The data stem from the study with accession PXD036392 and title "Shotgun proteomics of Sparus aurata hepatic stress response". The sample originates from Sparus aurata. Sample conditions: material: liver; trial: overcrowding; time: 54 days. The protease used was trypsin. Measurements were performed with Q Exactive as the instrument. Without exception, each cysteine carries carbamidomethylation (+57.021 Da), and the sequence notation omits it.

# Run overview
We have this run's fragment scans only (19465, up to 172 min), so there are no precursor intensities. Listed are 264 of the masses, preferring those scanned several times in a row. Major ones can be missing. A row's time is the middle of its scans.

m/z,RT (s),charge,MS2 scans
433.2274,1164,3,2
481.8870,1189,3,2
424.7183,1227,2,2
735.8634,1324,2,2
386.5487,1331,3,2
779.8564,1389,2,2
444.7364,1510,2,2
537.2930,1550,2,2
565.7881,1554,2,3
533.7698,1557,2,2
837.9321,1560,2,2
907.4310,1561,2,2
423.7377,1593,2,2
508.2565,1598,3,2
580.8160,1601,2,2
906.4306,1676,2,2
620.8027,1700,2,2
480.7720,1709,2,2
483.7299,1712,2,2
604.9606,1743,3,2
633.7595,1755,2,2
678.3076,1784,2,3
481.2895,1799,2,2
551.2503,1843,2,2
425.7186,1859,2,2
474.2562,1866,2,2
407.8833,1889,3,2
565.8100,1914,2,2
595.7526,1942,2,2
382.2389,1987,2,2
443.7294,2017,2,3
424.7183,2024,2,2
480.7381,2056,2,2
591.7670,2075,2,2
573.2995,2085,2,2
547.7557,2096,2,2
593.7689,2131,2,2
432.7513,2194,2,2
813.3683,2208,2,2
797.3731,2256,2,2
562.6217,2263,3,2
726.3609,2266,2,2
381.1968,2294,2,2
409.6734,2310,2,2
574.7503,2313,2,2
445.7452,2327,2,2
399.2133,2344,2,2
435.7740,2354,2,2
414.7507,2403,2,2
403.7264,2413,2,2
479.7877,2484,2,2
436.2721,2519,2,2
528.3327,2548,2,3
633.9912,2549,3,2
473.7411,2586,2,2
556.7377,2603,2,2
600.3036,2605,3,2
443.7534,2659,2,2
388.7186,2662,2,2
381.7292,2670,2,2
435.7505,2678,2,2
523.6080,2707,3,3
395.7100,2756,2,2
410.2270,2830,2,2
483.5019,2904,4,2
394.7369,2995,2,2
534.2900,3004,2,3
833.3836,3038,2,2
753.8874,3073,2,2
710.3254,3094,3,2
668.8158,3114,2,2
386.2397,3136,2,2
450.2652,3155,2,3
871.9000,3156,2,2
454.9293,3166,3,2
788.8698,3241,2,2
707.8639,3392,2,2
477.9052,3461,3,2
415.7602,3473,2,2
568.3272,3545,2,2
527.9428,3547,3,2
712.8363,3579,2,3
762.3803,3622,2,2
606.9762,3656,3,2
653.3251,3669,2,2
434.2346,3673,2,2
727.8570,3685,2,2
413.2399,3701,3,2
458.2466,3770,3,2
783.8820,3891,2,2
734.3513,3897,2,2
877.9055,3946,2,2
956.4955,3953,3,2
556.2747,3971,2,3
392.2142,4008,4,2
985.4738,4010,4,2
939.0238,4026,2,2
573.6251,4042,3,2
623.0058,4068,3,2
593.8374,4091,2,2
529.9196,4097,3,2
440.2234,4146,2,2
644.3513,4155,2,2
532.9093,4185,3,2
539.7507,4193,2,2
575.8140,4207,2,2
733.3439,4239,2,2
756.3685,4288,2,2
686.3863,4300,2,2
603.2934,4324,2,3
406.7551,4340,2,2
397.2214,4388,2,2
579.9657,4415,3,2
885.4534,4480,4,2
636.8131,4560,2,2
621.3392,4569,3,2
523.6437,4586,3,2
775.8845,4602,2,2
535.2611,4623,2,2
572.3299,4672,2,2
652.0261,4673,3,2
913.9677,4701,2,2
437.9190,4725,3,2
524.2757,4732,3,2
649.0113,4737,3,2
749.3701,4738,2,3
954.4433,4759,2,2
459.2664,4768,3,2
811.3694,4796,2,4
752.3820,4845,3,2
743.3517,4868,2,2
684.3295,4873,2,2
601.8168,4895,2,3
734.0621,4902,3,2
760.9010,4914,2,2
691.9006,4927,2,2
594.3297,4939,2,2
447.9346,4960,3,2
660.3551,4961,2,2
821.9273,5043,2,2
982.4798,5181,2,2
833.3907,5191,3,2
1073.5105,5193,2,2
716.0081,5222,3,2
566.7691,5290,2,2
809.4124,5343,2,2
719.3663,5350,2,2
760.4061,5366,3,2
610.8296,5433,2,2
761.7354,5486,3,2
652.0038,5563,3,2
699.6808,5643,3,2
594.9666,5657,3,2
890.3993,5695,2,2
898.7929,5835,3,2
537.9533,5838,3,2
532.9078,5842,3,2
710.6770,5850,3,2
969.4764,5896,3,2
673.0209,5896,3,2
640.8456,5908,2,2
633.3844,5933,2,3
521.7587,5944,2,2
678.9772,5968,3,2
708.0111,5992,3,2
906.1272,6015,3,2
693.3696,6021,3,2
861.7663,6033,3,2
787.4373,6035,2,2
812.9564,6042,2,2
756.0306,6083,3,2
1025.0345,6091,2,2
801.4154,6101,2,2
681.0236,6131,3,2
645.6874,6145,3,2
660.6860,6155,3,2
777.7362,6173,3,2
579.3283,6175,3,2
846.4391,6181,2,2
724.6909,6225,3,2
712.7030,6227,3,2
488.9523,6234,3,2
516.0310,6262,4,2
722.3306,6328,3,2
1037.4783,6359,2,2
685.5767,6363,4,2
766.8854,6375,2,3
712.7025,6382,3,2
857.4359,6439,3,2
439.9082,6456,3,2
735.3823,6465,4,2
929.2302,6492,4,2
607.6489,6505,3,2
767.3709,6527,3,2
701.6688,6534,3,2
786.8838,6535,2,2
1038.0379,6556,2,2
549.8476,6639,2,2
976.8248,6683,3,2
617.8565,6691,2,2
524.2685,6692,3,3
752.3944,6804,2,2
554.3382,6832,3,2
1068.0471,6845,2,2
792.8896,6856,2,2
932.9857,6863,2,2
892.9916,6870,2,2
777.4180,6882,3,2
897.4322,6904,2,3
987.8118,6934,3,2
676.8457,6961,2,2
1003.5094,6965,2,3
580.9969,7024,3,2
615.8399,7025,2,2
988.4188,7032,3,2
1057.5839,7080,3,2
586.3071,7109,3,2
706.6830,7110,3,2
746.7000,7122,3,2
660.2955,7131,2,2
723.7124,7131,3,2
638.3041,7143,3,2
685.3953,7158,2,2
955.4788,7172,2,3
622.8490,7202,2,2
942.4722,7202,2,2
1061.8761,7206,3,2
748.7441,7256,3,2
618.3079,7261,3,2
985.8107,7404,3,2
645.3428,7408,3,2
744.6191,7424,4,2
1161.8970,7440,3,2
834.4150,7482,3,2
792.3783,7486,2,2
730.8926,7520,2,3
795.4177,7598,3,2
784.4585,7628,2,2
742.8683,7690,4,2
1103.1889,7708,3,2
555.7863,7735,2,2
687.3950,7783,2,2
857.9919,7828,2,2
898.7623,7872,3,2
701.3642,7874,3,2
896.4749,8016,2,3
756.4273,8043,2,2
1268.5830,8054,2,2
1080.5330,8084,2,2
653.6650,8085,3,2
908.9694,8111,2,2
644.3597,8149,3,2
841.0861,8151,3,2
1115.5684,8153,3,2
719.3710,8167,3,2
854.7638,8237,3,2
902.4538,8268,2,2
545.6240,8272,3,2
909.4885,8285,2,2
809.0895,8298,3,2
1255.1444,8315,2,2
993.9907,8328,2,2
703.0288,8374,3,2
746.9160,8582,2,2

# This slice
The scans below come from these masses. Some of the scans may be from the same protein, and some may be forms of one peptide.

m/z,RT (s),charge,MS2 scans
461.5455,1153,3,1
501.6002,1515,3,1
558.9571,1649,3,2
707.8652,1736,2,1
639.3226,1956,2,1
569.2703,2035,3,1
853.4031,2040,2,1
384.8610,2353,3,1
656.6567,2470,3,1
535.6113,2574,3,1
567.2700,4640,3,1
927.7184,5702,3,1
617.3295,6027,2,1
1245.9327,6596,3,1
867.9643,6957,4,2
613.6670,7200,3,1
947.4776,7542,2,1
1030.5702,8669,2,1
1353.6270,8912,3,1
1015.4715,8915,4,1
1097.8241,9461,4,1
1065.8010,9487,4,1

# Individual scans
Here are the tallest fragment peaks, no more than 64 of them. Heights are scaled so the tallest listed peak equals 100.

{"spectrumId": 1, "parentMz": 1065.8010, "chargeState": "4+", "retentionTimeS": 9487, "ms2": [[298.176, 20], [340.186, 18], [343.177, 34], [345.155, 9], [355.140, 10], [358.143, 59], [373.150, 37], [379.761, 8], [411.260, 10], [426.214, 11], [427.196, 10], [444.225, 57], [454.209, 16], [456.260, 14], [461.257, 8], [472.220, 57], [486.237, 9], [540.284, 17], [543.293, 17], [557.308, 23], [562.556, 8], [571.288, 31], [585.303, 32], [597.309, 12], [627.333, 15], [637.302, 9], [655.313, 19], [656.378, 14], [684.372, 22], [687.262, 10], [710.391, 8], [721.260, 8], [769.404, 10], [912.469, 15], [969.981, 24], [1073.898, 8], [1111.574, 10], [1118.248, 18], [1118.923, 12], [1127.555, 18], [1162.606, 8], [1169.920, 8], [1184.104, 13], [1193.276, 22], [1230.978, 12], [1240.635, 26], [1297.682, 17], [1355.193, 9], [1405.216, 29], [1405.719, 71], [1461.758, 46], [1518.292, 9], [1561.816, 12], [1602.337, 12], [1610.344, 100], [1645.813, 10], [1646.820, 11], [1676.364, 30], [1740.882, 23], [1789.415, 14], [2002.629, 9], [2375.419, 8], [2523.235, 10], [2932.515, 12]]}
Potential peptides:
* VEGWVLPEMPSLITDILISLDDRFLYFSNWLHGDIR - 90%
From: a variant or close relative of Methanethiol oxidase (SELENBP1, A0A671U4Y0)
Peak assignments:
internal-PSL	298.176
internal-LPE	340.186
internal-GWV	343.177
internal-EGW-H2O	355.140
internal-PEM	358.143
internal-EGW	373.150
internal-PSLI	411.260
a4+	444.225
b4-H2O+	454.209
internal-GWVL	456.260
b4+	472.220
a5+	543.293
b5+	571.288
y5+	597.309
internal-PSLITD	627.333
internal-PEMPSL	655.313
a6+	656.378
b6+	684.372
y6+	710.391
y14++	912.469
y15++	969.981
y27+++	1073.898
y18++	1127.555
y19++	1184.104
y20++	1240.635
y23++	1405.216
y23++ isotope	1405.719
y24++	1461.758
y25++	1518.292
y26++	1561.816
y27++	1610.344

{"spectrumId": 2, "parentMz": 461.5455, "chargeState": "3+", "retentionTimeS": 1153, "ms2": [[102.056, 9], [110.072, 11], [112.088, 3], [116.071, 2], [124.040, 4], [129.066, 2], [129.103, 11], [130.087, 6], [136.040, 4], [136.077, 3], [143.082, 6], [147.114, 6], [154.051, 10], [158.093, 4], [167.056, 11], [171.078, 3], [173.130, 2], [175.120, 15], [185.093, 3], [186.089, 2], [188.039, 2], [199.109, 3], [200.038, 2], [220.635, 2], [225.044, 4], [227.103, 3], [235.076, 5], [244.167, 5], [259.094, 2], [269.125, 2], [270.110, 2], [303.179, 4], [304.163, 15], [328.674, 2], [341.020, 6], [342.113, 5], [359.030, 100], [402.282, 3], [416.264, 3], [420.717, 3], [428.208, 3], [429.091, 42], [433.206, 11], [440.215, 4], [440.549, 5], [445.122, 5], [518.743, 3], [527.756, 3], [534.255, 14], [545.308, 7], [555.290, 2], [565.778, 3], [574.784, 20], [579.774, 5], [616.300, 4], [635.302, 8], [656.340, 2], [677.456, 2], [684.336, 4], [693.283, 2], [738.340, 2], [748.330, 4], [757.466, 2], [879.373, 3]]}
Potential peptides:
* SM[Oxidation]IRDETTEER - 99%
From: carnitine O-palmitoyltransferase (CPT1A, A0A671XSC0)
Peak assignments:
E immonium	102.056
R-NH3 immonium	112.088
y1-NH3+	158.093
b2-CH4SO+	171.078
y1+	175.120
b2+	235.076
y2+	304.163
y3+	433.206
prec-CH4SO+++	440.215
prec-CH4SO+++ isotope	440.549
y4+	534.255
b5-CH4SO+	555.290
y9-H2O++	565.778
y9++	574.784
y5+	635.302
b6-CH4SO+	684.336
b6+	748.330
y7+	879.373

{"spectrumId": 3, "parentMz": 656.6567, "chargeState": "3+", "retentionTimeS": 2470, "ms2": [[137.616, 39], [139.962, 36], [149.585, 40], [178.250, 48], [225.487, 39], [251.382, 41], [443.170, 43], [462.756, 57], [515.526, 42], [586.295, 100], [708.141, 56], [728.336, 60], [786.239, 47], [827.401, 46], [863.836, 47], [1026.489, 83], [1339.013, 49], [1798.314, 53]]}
Potential peptides:
* AALGHDYVAQVEQHSSQK - 60%
From: Hematopoietic cell-specific Lyn substrate 1 (hcls1, A0A671W328), if the peptide is right
Peak assignments:
y5+	586.295
b7+	728.336
b8+	827.401
b10+	1026.489

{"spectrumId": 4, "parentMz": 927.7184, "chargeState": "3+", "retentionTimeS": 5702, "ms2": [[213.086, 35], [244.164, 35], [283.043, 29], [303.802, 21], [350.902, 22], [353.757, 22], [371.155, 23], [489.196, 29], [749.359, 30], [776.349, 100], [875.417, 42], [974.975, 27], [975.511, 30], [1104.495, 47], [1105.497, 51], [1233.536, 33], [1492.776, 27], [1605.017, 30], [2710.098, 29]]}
Potential peptides:
* VAAEGDDWETDPDFENDVSEQEQR - 60%
From: Hematopoietic cell-specific Lyn substrate 1 (hcls1, A0A671W328), if the peptide is right
Peak assignments:
internal-PDFE	489.196
y6+	776.349
y7+	875.417
y9+	1104.495
y9+ isotope	1105.497
y10+	1233.536

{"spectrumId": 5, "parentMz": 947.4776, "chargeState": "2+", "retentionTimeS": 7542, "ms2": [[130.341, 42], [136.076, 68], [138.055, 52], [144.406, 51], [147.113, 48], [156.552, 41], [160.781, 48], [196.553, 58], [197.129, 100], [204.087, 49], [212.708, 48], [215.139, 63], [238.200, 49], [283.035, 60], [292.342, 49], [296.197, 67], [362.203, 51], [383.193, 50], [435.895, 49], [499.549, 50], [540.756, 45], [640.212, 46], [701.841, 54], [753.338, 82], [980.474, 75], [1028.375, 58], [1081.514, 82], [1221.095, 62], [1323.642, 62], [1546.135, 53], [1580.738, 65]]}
Potential peptides:
* LTVADALETVQFEDSQK - 99%
From: cAMP-dependent protein kinase type I-alpha regulatory subunit (PRKAR1A, A0A671UCD8)
Peak assignments:
y1+	147.113
b2-H2O+	197.129
b2+	215.139
b3-H2O+	296.197
y3+	362.203
y6+	753.338
y8+	980.474
y9+	1081.514
y11+	1323.642
y14+	1580.738

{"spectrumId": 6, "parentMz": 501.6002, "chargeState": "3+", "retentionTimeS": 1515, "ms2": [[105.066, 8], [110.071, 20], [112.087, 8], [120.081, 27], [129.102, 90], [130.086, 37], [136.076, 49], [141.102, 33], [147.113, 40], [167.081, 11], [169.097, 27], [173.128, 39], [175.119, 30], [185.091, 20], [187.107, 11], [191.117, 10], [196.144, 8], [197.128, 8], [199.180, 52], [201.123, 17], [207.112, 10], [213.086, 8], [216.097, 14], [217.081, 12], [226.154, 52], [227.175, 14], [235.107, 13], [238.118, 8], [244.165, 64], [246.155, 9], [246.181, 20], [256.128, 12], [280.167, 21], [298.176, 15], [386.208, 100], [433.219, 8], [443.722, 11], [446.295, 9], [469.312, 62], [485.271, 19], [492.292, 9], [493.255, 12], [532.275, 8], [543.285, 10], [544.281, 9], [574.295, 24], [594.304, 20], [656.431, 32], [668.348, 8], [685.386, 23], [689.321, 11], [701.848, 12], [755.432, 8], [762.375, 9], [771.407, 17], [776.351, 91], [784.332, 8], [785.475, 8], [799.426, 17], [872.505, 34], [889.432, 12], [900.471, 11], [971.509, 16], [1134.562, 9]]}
Potential peptides:
* APSIYATNSEPKPK - 99%
From: Cordon-bleu WH2 repeat protein like 1 (COBLL1, A0A671XJD6)
Peak assignments:
y1-H2O+	129.102
y1-NH3+	130.086
Y immonium	136.076
a2+	141.102
y1+	147.113
b2+	169.097
y2-H2O+	226.154
b3-H2O+	238.118
y2+	244.165
b3+	256.128
internal-PSI-H2O	280.167
internal-PSI	298.176
y4+	469.312
b5+	532.275
y6+	685.386
y7+	799.426
y8+	900.471
y9+	971.509
y10+	1134.562

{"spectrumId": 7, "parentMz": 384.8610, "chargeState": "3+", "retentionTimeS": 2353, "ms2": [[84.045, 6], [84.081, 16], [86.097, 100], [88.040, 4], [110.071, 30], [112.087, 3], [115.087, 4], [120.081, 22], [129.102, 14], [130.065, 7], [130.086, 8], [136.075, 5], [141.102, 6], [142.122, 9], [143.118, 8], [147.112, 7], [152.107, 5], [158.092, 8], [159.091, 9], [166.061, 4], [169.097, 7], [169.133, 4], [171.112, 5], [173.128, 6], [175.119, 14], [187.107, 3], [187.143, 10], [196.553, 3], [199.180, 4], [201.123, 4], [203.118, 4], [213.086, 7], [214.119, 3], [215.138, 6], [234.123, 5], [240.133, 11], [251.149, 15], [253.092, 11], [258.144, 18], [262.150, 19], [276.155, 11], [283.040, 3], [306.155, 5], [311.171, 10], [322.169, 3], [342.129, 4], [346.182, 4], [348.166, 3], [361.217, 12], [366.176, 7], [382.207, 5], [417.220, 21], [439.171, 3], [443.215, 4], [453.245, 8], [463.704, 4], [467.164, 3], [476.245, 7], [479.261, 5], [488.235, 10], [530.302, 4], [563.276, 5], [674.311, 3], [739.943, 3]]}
Potential peptides:
* ILHDWPDEK - 99%
From: Acetylserotonin O-methyltransferase-like (ASMTL, A0A671Y0B6)
Peak assignments:
E-H2O immonium	84.045
K-NH3 immonium	84.081
L/I immonium	86.097
D immonium	88.040
H immonium	110.071
y1-H2O+	129.102
y1-NH3+	130.086
y1+	147.112
W immonium	159.091
a2+	199.180
b4++	240.133
y2-H2O+	258.144
y2+	276.155
internal-PDE	342.129
internal-LHD	366.176
internal-HDW	439.171
y7++	463.704
b4+	479.261
y4+	488.235
y5+	674.311

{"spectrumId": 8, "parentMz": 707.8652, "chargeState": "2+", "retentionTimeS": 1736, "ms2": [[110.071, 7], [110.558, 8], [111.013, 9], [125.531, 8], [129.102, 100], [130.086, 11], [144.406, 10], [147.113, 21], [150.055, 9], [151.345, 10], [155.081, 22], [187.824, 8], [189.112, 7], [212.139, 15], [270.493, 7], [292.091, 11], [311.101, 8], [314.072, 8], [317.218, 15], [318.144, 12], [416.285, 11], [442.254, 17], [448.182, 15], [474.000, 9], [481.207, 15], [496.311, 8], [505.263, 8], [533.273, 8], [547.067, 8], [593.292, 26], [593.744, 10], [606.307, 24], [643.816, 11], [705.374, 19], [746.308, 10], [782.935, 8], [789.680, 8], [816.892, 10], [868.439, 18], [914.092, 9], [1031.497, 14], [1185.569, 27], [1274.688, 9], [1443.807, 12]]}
Potential peptides:
* KTPGYYVTSAAEK - 99%
From: Cordon-bleu WH2 repeat protein like 1 (COBLL1, A0A671XJD6)
Peak assignments:
y1-H2O+	129.102
y1-NH3+	130.086
y1+	147.113
b2-H2O+	212.139
internal-PGY	318.144
internal-PGYY	481.207
y5+	505.263
y11++	593.292
y6+	606.307
y12++	643.816
y7+	705.374
y8+	868.439
y9+	1031.497
y11+	1185.569

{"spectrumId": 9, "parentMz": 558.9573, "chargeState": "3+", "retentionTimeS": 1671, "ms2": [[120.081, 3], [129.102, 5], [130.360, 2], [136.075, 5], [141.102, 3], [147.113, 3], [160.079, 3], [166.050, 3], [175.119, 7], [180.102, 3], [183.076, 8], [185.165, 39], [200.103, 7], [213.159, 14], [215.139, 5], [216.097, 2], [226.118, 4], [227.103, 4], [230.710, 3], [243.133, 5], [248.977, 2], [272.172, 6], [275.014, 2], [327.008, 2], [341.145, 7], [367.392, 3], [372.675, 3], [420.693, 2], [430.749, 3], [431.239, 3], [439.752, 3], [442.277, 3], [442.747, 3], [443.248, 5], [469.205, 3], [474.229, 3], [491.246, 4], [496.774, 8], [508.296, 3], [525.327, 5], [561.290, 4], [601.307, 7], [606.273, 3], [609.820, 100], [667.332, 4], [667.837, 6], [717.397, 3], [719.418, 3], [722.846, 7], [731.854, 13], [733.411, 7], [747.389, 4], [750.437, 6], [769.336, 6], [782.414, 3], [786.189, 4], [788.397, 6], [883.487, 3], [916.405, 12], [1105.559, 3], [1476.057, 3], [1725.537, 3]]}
Potential peptides:
* VLEDPENQPQPRPR - 99%
From: Methanethiol oxidase (SELENBP1, A0A671U4Y0)
Peak assignments:
y1+	175.119
a2+	185.165
b2+	213.159
internal-LE-CO	215.139
internal-QP	226.118
internal-PE	227.103
internal-LE	243.133
y2+	272.172
internal-PEN	341.145
y7-NH3++	431.239
y7++	439.752
internal-PENQ	469.205
y8++	496.774
y4-NH3+	508.296
y4+	525.327
y9++	561.290
y10-NH3++	601.307
y10++	609.820
y11++	667.332
y11++ isotope	667.837
y12-H2O++	722.846
y12++	731.854
y6-NH3+	733.411
y6+	750.437
y13++	788.397

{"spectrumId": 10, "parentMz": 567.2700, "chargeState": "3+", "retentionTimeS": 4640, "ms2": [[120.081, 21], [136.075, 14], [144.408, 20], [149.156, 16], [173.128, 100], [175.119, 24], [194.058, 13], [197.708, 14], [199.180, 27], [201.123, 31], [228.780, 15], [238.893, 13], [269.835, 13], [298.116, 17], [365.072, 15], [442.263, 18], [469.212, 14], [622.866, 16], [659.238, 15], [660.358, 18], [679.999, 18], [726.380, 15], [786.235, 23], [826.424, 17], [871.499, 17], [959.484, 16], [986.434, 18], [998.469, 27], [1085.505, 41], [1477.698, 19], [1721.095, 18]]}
Potential peptides:
* SLEDAVSGDTSGMFKR - 90%
From: Annexin (ANXA4, A0A671WMU2)
Peak assignments:
F immonium	120.081
a2+	173.128
y1+	175.119
b2+	201.123
y7+	826.424
y9+	998.469
y10+	1085.505

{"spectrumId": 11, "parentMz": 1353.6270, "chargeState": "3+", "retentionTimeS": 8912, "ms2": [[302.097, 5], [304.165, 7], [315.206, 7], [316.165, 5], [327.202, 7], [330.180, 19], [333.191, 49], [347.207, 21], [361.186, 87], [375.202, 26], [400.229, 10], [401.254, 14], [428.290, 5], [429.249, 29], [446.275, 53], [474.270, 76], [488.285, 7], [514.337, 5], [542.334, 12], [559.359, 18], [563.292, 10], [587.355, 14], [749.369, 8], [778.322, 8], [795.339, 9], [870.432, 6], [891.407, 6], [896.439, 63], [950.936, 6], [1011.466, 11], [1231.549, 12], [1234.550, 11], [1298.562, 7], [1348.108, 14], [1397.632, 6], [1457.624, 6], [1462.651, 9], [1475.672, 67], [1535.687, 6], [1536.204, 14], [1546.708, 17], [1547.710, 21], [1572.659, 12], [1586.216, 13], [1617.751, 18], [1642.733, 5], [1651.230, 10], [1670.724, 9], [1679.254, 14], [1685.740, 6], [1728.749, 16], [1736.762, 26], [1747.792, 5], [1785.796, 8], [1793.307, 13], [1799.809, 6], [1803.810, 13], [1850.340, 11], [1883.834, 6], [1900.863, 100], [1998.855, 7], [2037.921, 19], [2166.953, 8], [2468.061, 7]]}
Potential peptides:
* GGFVLLDGETFEVVENWEHPGEAAPFGYDFWYQPR - 99%
From: Methanethiol oxidase (SELENBP1, A0A671U4Y0)
Peak assignments:
internal-DGE	302.097
internal-GFV	304.165
internal-APF	316.165
a4+	333.191
b4+	361.186
y3+	400.229
a5+	446.275
b5+	474.270
a6+	559.359
y4+	563.292
b6+	587.355
y5+	749.369
b9-H2O+	870.432
y6+	896.439
y16++	950.936
y7+	1011.466
y9+	1231.549
y21++	1298.562
y22++	1348.108
y23++	1397.632
y11+	1475.672
y25++	1535.687
y12+	1546.708
y12+ isotope	1547.710
y26++	1586.216
y13+	1617.751
y28-NH3++	1670.724
y28++	1679.254
y29++	1736.762
y15-H2O+	1785.796
y30++	1793.307
y15+	1803.810
y16-NH3+	1883.834
y16+	1900.863
y17+	2037.921
y18+	2166.953

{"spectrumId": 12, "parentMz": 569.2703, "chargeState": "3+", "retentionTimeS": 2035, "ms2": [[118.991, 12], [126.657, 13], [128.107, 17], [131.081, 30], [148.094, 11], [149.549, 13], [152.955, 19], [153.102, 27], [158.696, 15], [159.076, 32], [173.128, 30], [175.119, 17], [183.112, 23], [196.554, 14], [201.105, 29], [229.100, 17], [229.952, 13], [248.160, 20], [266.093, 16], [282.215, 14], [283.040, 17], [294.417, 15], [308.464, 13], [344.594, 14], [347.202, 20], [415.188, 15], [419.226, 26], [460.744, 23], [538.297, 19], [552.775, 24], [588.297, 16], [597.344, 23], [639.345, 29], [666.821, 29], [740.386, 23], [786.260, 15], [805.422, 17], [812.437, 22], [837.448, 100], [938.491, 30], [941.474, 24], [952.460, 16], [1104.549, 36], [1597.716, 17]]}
Potential peptides:
* TGQSPMYENTHLATR - 99%
From: Acetylserotonin O-methyltransferase-like (ASMTL, A0A671Y0B6)
Peak assignments:
a2+	131.081
b2+	159.076
y1+	175.119
y3+	347.202
y9++	552.775
y5+	597.344
y11++	666.821
y7+	812.437
y8+	941.474
y9+	1104.549
Further peaks fit a co-eluting peptide: VTTPTTTVYR/2 at m/z 569.81, with y4+ 538.297, y5+ 639.345, y7+ 837.448, y8+ 938.491

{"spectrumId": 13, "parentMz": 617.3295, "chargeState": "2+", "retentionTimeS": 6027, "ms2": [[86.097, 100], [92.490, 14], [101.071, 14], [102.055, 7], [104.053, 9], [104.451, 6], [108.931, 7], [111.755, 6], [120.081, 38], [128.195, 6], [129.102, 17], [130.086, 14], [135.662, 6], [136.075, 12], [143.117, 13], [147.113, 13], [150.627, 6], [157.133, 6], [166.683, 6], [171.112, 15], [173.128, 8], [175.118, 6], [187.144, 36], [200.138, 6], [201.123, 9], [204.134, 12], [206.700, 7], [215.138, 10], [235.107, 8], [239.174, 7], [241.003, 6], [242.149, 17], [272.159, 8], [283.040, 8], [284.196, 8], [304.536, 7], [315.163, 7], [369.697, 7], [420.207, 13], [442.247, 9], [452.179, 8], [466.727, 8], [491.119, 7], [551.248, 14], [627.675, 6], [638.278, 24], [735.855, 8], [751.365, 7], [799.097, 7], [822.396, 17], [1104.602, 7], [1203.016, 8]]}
Potential peptides:
* GLLQALSMSEGK - 99%
From: Acetylserotonin O-methyltransferase-like (ASMTL, A0A671Y0B6)
Peak assignments:
L/I immonium	86.097
Q immonium	101.071
E immonium	102.055
M immonium	104.053
y1-H2O+	129.102
y1-NH3+	130.086
a2+	143.117
y1+	147.113
b2+	171.112
internal-LS-CO	173.128
internal-LS	201.123
y2+	204.134
internal-LQ	242.149
internal-ALS	272.159
b3+	284.196
y3-H2O+	315.163
y4+	420.207
y9-H2O++	466.727
y5+	551.248
y6+	638.278
y7+	751.365
y8+	822.396

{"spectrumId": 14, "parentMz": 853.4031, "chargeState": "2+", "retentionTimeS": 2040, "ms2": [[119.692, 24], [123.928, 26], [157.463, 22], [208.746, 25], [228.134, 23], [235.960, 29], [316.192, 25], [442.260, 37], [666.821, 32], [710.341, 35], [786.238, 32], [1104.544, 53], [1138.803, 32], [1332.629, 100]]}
Potential peptides:
* TGQSPMYENTHLATR - 60%
From: Acetylserotonin O-methyltransferase-like (ASMTL, A0A671Y0B6), if the peptide is right
Peak assignments:
y11++	666.821
y12++	710.341
y9+	1104.544
y11+	1332.629

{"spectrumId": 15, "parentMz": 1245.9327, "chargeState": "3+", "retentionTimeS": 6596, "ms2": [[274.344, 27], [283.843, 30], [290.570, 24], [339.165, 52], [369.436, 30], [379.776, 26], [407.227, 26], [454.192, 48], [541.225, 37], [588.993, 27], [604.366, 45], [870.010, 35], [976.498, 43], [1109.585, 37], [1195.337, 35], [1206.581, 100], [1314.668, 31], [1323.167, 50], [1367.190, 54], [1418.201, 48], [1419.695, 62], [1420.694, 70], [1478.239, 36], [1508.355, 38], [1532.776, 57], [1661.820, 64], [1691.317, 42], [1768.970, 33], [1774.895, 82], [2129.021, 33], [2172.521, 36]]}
Potential peptides:
* EVQDSENTTSPLMTSGGQVIELNVTEQEDSELKK - 60%
From: Acetylserotonin O-methyltransferase-like (ASMTL, A0A671Y0B6), if the peptide is right
Peak assignments:
b3-H2O+	339.165
b4-H2O+	454.192
b5-H2O+	541.225
y5+	604.366
y8+	976.498
y10+	1206.581
y24++	1323.167
y12+	1419.695
y12+ isotope	1420.694
y13+	1532.776
y14+	1661.820
y15+	1774.895

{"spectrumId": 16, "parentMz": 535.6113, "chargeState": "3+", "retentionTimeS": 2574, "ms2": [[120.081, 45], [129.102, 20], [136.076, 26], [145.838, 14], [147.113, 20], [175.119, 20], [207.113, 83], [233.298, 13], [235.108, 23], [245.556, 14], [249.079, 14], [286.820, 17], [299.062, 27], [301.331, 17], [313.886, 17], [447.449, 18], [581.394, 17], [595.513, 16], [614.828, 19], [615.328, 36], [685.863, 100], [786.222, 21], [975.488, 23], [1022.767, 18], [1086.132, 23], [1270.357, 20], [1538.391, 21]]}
Potential peptides:
* SFAAPRPYSPATPSR - 90%
From: Cordon-bleu WH2 repeat protein like 1 (COBLL1, A0A671XJD6)
Peak assignments:
F immonium	120.081
Y immonium	136.076
y1+	175.119
a2+	207.113
b2+	235.108
y11++	614.828
y13++	685.863
y9+	975.488

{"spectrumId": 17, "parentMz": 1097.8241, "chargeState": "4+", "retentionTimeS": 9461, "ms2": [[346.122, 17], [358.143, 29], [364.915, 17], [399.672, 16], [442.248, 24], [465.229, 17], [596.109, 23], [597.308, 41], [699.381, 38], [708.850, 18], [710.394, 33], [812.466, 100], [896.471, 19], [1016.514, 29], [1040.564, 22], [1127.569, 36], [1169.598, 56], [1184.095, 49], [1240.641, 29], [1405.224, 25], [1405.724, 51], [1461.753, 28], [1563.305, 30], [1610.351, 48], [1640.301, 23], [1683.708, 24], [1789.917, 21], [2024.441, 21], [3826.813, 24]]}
Compared with scan 1, the neutral mass is about 128.09 Da heavier. The peaks in common include that scan's y5+, y6+, y18++, y19++, y20++, y23++, y24++ and y27++. Shifted by that mass: that scan's b5+ to 699.381 (b6+ here), b6+ to 812.466 (b7+ here).
Potential peptides:
* KVEGWVLPEMPSLITDILISLDDRFLYFSNWLHGDIR - 90%
From: a variant or close relative of Methanethiol oxidase (SELENBP1, A0A671U4Y0)
Peak assignments:
internal-PEM	358.143
y4-H2O+	442.248
y5+	597.308
b6+	699.381
y6+	710.394
b7+	812.466
y7+	896.471
y18++	1127.569
b10+	1169.598
y19++	1184.095
y20++	1240.641
y23++	1405.224
y23++ isotope	1405.724
y24++	1461.753
y27++	1610.351

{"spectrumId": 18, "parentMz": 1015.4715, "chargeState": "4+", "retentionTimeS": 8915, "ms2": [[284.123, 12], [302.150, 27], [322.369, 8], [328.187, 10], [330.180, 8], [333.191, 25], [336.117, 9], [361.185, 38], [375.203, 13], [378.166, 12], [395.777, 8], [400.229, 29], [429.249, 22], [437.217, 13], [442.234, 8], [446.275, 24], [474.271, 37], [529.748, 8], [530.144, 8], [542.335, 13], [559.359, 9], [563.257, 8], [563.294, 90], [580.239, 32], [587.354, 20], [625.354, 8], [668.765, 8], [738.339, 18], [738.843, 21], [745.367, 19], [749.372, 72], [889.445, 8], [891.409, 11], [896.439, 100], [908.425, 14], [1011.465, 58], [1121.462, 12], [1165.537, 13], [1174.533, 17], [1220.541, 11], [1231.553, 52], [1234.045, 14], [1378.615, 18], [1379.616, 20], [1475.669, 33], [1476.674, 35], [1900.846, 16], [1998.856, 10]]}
The same neutral mass as scan 11, in a different charge state and at about the same time. Recurring here: scan 11's y3+, y4+, y5+, y6+, y7+, y9+, y11+ and y16+.
Potential peptides:
* GGFVLLDGETFEVVENWEHPGEAAPFGYDFWYQPR - 90%
From: Methanethiol oxidase (SELENBP1, A0A671U4Y0)
Peak assignments:
internal-PGE	284.123
internal-PFG	302.150
internal-EVV	328.187
a4+	333.191
internal-GYD	336.117
b4+	361.185
internal-ETF	378.166
y3+	400.229
a5+	446.275
b5+	474.271
a6+	559.359
y4+	563.294
internal-PFGYD	580.239
b6+	587.354
y11++	738.339
y11++ isotope	738.843
y5+	749.372
y6+	896.439
y7+	1011.465
y8+	1174.533
y9+	1231.553
y20++	1234.045
y10+	1378.615
y10+ isotope	1379.616
y11+	1475.669
y11+ isotope	1476.674
y16+	1900.846

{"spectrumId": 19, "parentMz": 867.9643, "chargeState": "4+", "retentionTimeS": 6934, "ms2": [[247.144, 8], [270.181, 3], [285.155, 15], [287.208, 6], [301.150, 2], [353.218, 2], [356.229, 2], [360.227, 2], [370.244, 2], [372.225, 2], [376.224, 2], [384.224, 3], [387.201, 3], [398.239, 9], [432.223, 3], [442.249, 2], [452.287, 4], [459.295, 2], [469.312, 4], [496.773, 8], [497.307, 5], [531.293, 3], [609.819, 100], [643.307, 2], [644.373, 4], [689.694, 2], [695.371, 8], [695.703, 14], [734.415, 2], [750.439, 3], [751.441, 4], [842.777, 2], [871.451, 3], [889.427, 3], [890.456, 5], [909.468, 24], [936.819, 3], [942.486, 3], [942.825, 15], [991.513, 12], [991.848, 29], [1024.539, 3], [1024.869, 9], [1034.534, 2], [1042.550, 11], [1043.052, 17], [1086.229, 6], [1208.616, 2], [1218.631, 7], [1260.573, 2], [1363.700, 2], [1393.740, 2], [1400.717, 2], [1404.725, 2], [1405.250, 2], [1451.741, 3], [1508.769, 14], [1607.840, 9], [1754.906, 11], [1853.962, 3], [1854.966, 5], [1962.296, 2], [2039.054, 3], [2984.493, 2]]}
Compared with scan 9, this peptide measures about 1793.98 Da heavier. Shared peaks include scan 9's y6+, y8++ and y10++.
Potential peptides:
* LVGQVFVGGSVINDGPVRVLEDPENQPQPRPR - 90%
From: Methanethiol oxidase (SELENBP1, A0A671U4Y0)
Peak assignments:
internal-VF	247.144
b3+	270.181
internal-VGQ	285.155
internal-VGGS	301.150
a4+	370.244
internal-VGQV	384.224
b4+	398.239
internal-GQVF	432.223
a5+	469.312
y8++	496.773
b5+	497.307
y10++	609.819
b6+	644.373
y18+++	695.371
y18+++ isotope	695.703
y6+	750.439
y23+++	871.451
y24+++	890.456
y25+++	909.468
y26+++	942.486
y27+++	991.513
y27+++ isotope	991.848
y28+++	1024.539
y28+++ isotope	1024.869
y18++	1042.550
y18++ isotope	1043.052
y30+++	1086.229
y10+	1218.631
y25++	1363.700
y26-NH3++	1404.725

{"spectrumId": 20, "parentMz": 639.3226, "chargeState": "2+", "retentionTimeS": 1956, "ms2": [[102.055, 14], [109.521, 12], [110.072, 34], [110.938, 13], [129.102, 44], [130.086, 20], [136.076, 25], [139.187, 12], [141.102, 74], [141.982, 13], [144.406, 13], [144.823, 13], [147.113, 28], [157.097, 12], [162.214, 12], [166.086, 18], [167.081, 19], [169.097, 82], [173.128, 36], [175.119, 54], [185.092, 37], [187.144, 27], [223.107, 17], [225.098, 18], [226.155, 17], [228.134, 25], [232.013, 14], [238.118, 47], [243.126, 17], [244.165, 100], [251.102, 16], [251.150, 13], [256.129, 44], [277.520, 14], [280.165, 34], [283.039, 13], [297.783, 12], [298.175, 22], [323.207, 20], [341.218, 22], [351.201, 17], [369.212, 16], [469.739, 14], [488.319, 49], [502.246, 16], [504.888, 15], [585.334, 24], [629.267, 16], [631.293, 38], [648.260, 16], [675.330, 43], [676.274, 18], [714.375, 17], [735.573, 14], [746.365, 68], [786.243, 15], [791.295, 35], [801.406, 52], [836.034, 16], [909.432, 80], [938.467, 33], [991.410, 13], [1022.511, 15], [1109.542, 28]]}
Relative to scan 6, the neutral mass is about 225.15 Da lighter. Recurring here: scan 6's b2+, b3+, y1+ and y2+. Moved by the same mass: that scan's y8+ to 675.330 (y6+ here), y9+ to 746.365 (y7+ here), y10+ to 909.432 (y8+ here).
Potential peptides:
* APSIYATNSEPK - 99%
From: Cordon-bleu WH2 repeat protein like 1 (COBLL1, A0A671XJD6)
Peak assignments:
E immonium	102.055
y1-H2O+	129.102
y1-NH3+	130.086
Y immonium	136.076
a2+	141.102
y1+	147.113
internal-PS-CO	157.097
internal-PS-H2O	167.081
b2+	169.097
internal-PS	185.092
y2-H2O+	226.155
a3+	228.134
b3-H2O+	238.118
y2+	244.165
b3+	256.129
internal-PSI-H2O	280.165
internal-PSI	298.175
a4+	341.218
b4-H2O+	351.201
b4+	369.212
y6+	675.330
y7+	746.365
y8+	909.432
y9+	1022.511
y10+	1109.542

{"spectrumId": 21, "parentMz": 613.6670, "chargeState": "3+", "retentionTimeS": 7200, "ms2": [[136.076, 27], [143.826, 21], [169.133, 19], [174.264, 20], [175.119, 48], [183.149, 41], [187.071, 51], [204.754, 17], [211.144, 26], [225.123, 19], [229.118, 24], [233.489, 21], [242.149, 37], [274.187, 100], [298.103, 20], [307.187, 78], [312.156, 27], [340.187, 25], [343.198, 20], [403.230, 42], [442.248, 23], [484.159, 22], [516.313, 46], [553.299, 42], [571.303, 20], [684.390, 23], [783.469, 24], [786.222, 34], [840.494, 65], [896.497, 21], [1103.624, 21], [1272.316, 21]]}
Potential peptides:
* LQTLDLGEEGGIPLEVR - 99%
From: Methanethiol oxidase (SELENBP1, A0A671U4Y0)
Peak assignments:
y1+	175.119
internal-IP-CO	183.149
internal-GE	187.071
internal-IP	211.144
b2-NH3+	225.123
internal-LD	229.118
b2+	242.149
y2+	274.187
y5++	307.187
internal-PLE	340.187
b3+	343.198
y3+	403.230
y4+	516.313
b5-H2O+	553.299
b5+	571.303
b6+	684.390
y7+	783.469
y8+	840.494

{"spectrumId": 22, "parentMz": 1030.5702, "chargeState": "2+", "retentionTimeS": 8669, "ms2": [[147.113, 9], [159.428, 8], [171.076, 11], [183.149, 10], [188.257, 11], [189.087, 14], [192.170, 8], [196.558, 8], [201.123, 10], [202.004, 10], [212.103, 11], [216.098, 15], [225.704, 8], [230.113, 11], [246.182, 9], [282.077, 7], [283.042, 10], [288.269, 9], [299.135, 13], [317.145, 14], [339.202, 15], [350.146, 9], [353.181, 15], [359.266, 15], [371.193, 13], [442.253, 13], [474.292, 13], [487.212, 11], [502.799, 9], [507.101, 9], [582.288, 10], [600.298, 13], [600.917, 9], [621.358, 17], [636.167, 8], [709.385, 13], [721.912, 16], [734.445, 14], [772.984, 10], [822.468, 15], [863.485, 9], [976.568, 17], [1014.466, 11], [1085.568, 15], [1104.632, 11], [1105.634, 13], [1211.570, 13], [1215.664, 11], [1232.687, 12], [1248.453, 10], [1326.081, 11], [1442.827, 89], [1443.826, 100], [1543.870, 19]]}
Potential peptides:
* LSTSQTPLQQLELFDLVK - 99%
From: carnitine O-palmitoyltransferase (CPT1A, A0A671XSC0)
Peak assignments:
y1+	147.113
b2+	201.123
y2+	246.182
internal-TSQ-H2O	299.135
internal-TSQ	317.145
internal-PLQ	339.202
y3+	359.266
b4-H2O+	371.193
y4+	474.292
b6-H2O+	600.298
y5+	621.358
internal-PLQQLE	709.385
y12++	721.912
y6+	734.445
y7+	863.485
y8+	976.568
y9+	1104.632
y9+ isotope	1105.634
y10-NH3+	1215.664
y10+	1232.687
y12+	1442.827
y12+ isotope	1443.826
y13+	1543.870

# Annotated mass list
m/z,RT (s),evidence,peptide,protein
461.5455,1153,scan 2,SM[Oxidation]IRDETTEER,CPT1A
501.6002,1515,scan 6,APSIYATNSEPKPK,COBLL1
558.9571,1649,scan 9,VLEDPENQPQPRPR,SELENBP1
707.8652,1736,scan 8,KTPGYYVTSAAEK,COBLL1
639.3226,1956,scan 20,APSIYATNSEPK,COBLL1
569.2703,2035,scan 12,TGQSPMYENTHLATR,ASMTL
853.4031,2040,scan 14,TGQSPMYENTHLATR (uncertain),"ASMTL, if the peptide is right"
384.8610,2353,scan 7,ILHDWPDEK,ASMTL
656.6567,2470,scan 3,AALGHDYVAQVEQHSSQK (uncertain),"hcls1, if the peptide is right"
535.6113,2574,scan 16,SFAAPRPYSPATPSR,COBLL1
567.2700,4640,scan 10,SLEDAVSGDTSGMFKR,ANXA4
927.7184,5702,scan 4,VAAEGDDWETDPDFENDVSEQEQR (uncertain),"hcls1, if the peptide is right"
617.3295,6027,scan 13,GLLQALSMSEGK,ASMTL
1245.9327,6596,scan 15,EVQDSENTTSPLMTSGGQVIELNVTEQEDSELKK (uncertain),"ASMTL, if the peptide is right"
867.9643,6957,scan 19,LVGQVFVGGSVINDGPVRVLEDPENQPQPRPR,SELENBP1
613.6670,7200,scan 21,LQTLDLGEEGGIPLEVR,SELENBP1
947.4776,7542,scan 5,LTVADALETVQFEDSQK,PRKAR1A
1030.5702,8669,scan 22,LSTSQTPLQQLELFDLVK,CPT1A
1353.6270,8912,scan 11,GGFVLLDGETFEVVENWEHPGEAAPFGYDFWYQPR,SELENBP1
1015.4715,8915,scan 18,GGFVLLDGETFEVVENWEHPGEAAPFGYDFWYQPR,SELENBP1
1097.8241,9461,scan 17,KVEGWVLPEMPSLITDILISLDDRFLYFSNWLHGDIR,a variant or close relative of SELENBP1
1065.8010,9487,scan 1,VEGWVLPEMPSLITDILISLDDRFLYFSNWLHGDIR,a variant or close relative of SELENBP1

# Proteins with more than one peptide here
- Scans 1, 9, 11, 17, 18, 19 and 21: 6 peptides of Methanethiol oxidase (SELENBP1, A0A671U4Y0) or of its close relatives.
- Scans 2 and 22: 2 peptides of carnitine O-palmitoyltransferase (CPT1A, A0A671XSC0). These scans cover residues 623-633 and 688-705 of its 776 residues.
- Scans 6, 8, 16 and 20: 4 peptides of Cordon-bleu WH2 repeat protein like 1 (COBLL1, A0A671XJD6). These scans cover residues 678-691, 849-861 and 948-962 of its 1053 residues.
- Scans 7, 12 and 13: 3 peptides of Acetylserotonin O-methyltransferase-like (ASMTL, A0A671Y0B6). These scans cover residues 467-481, 643-651 and 686-697 of its 733 residues. Scans 14 and 15 may belong here too.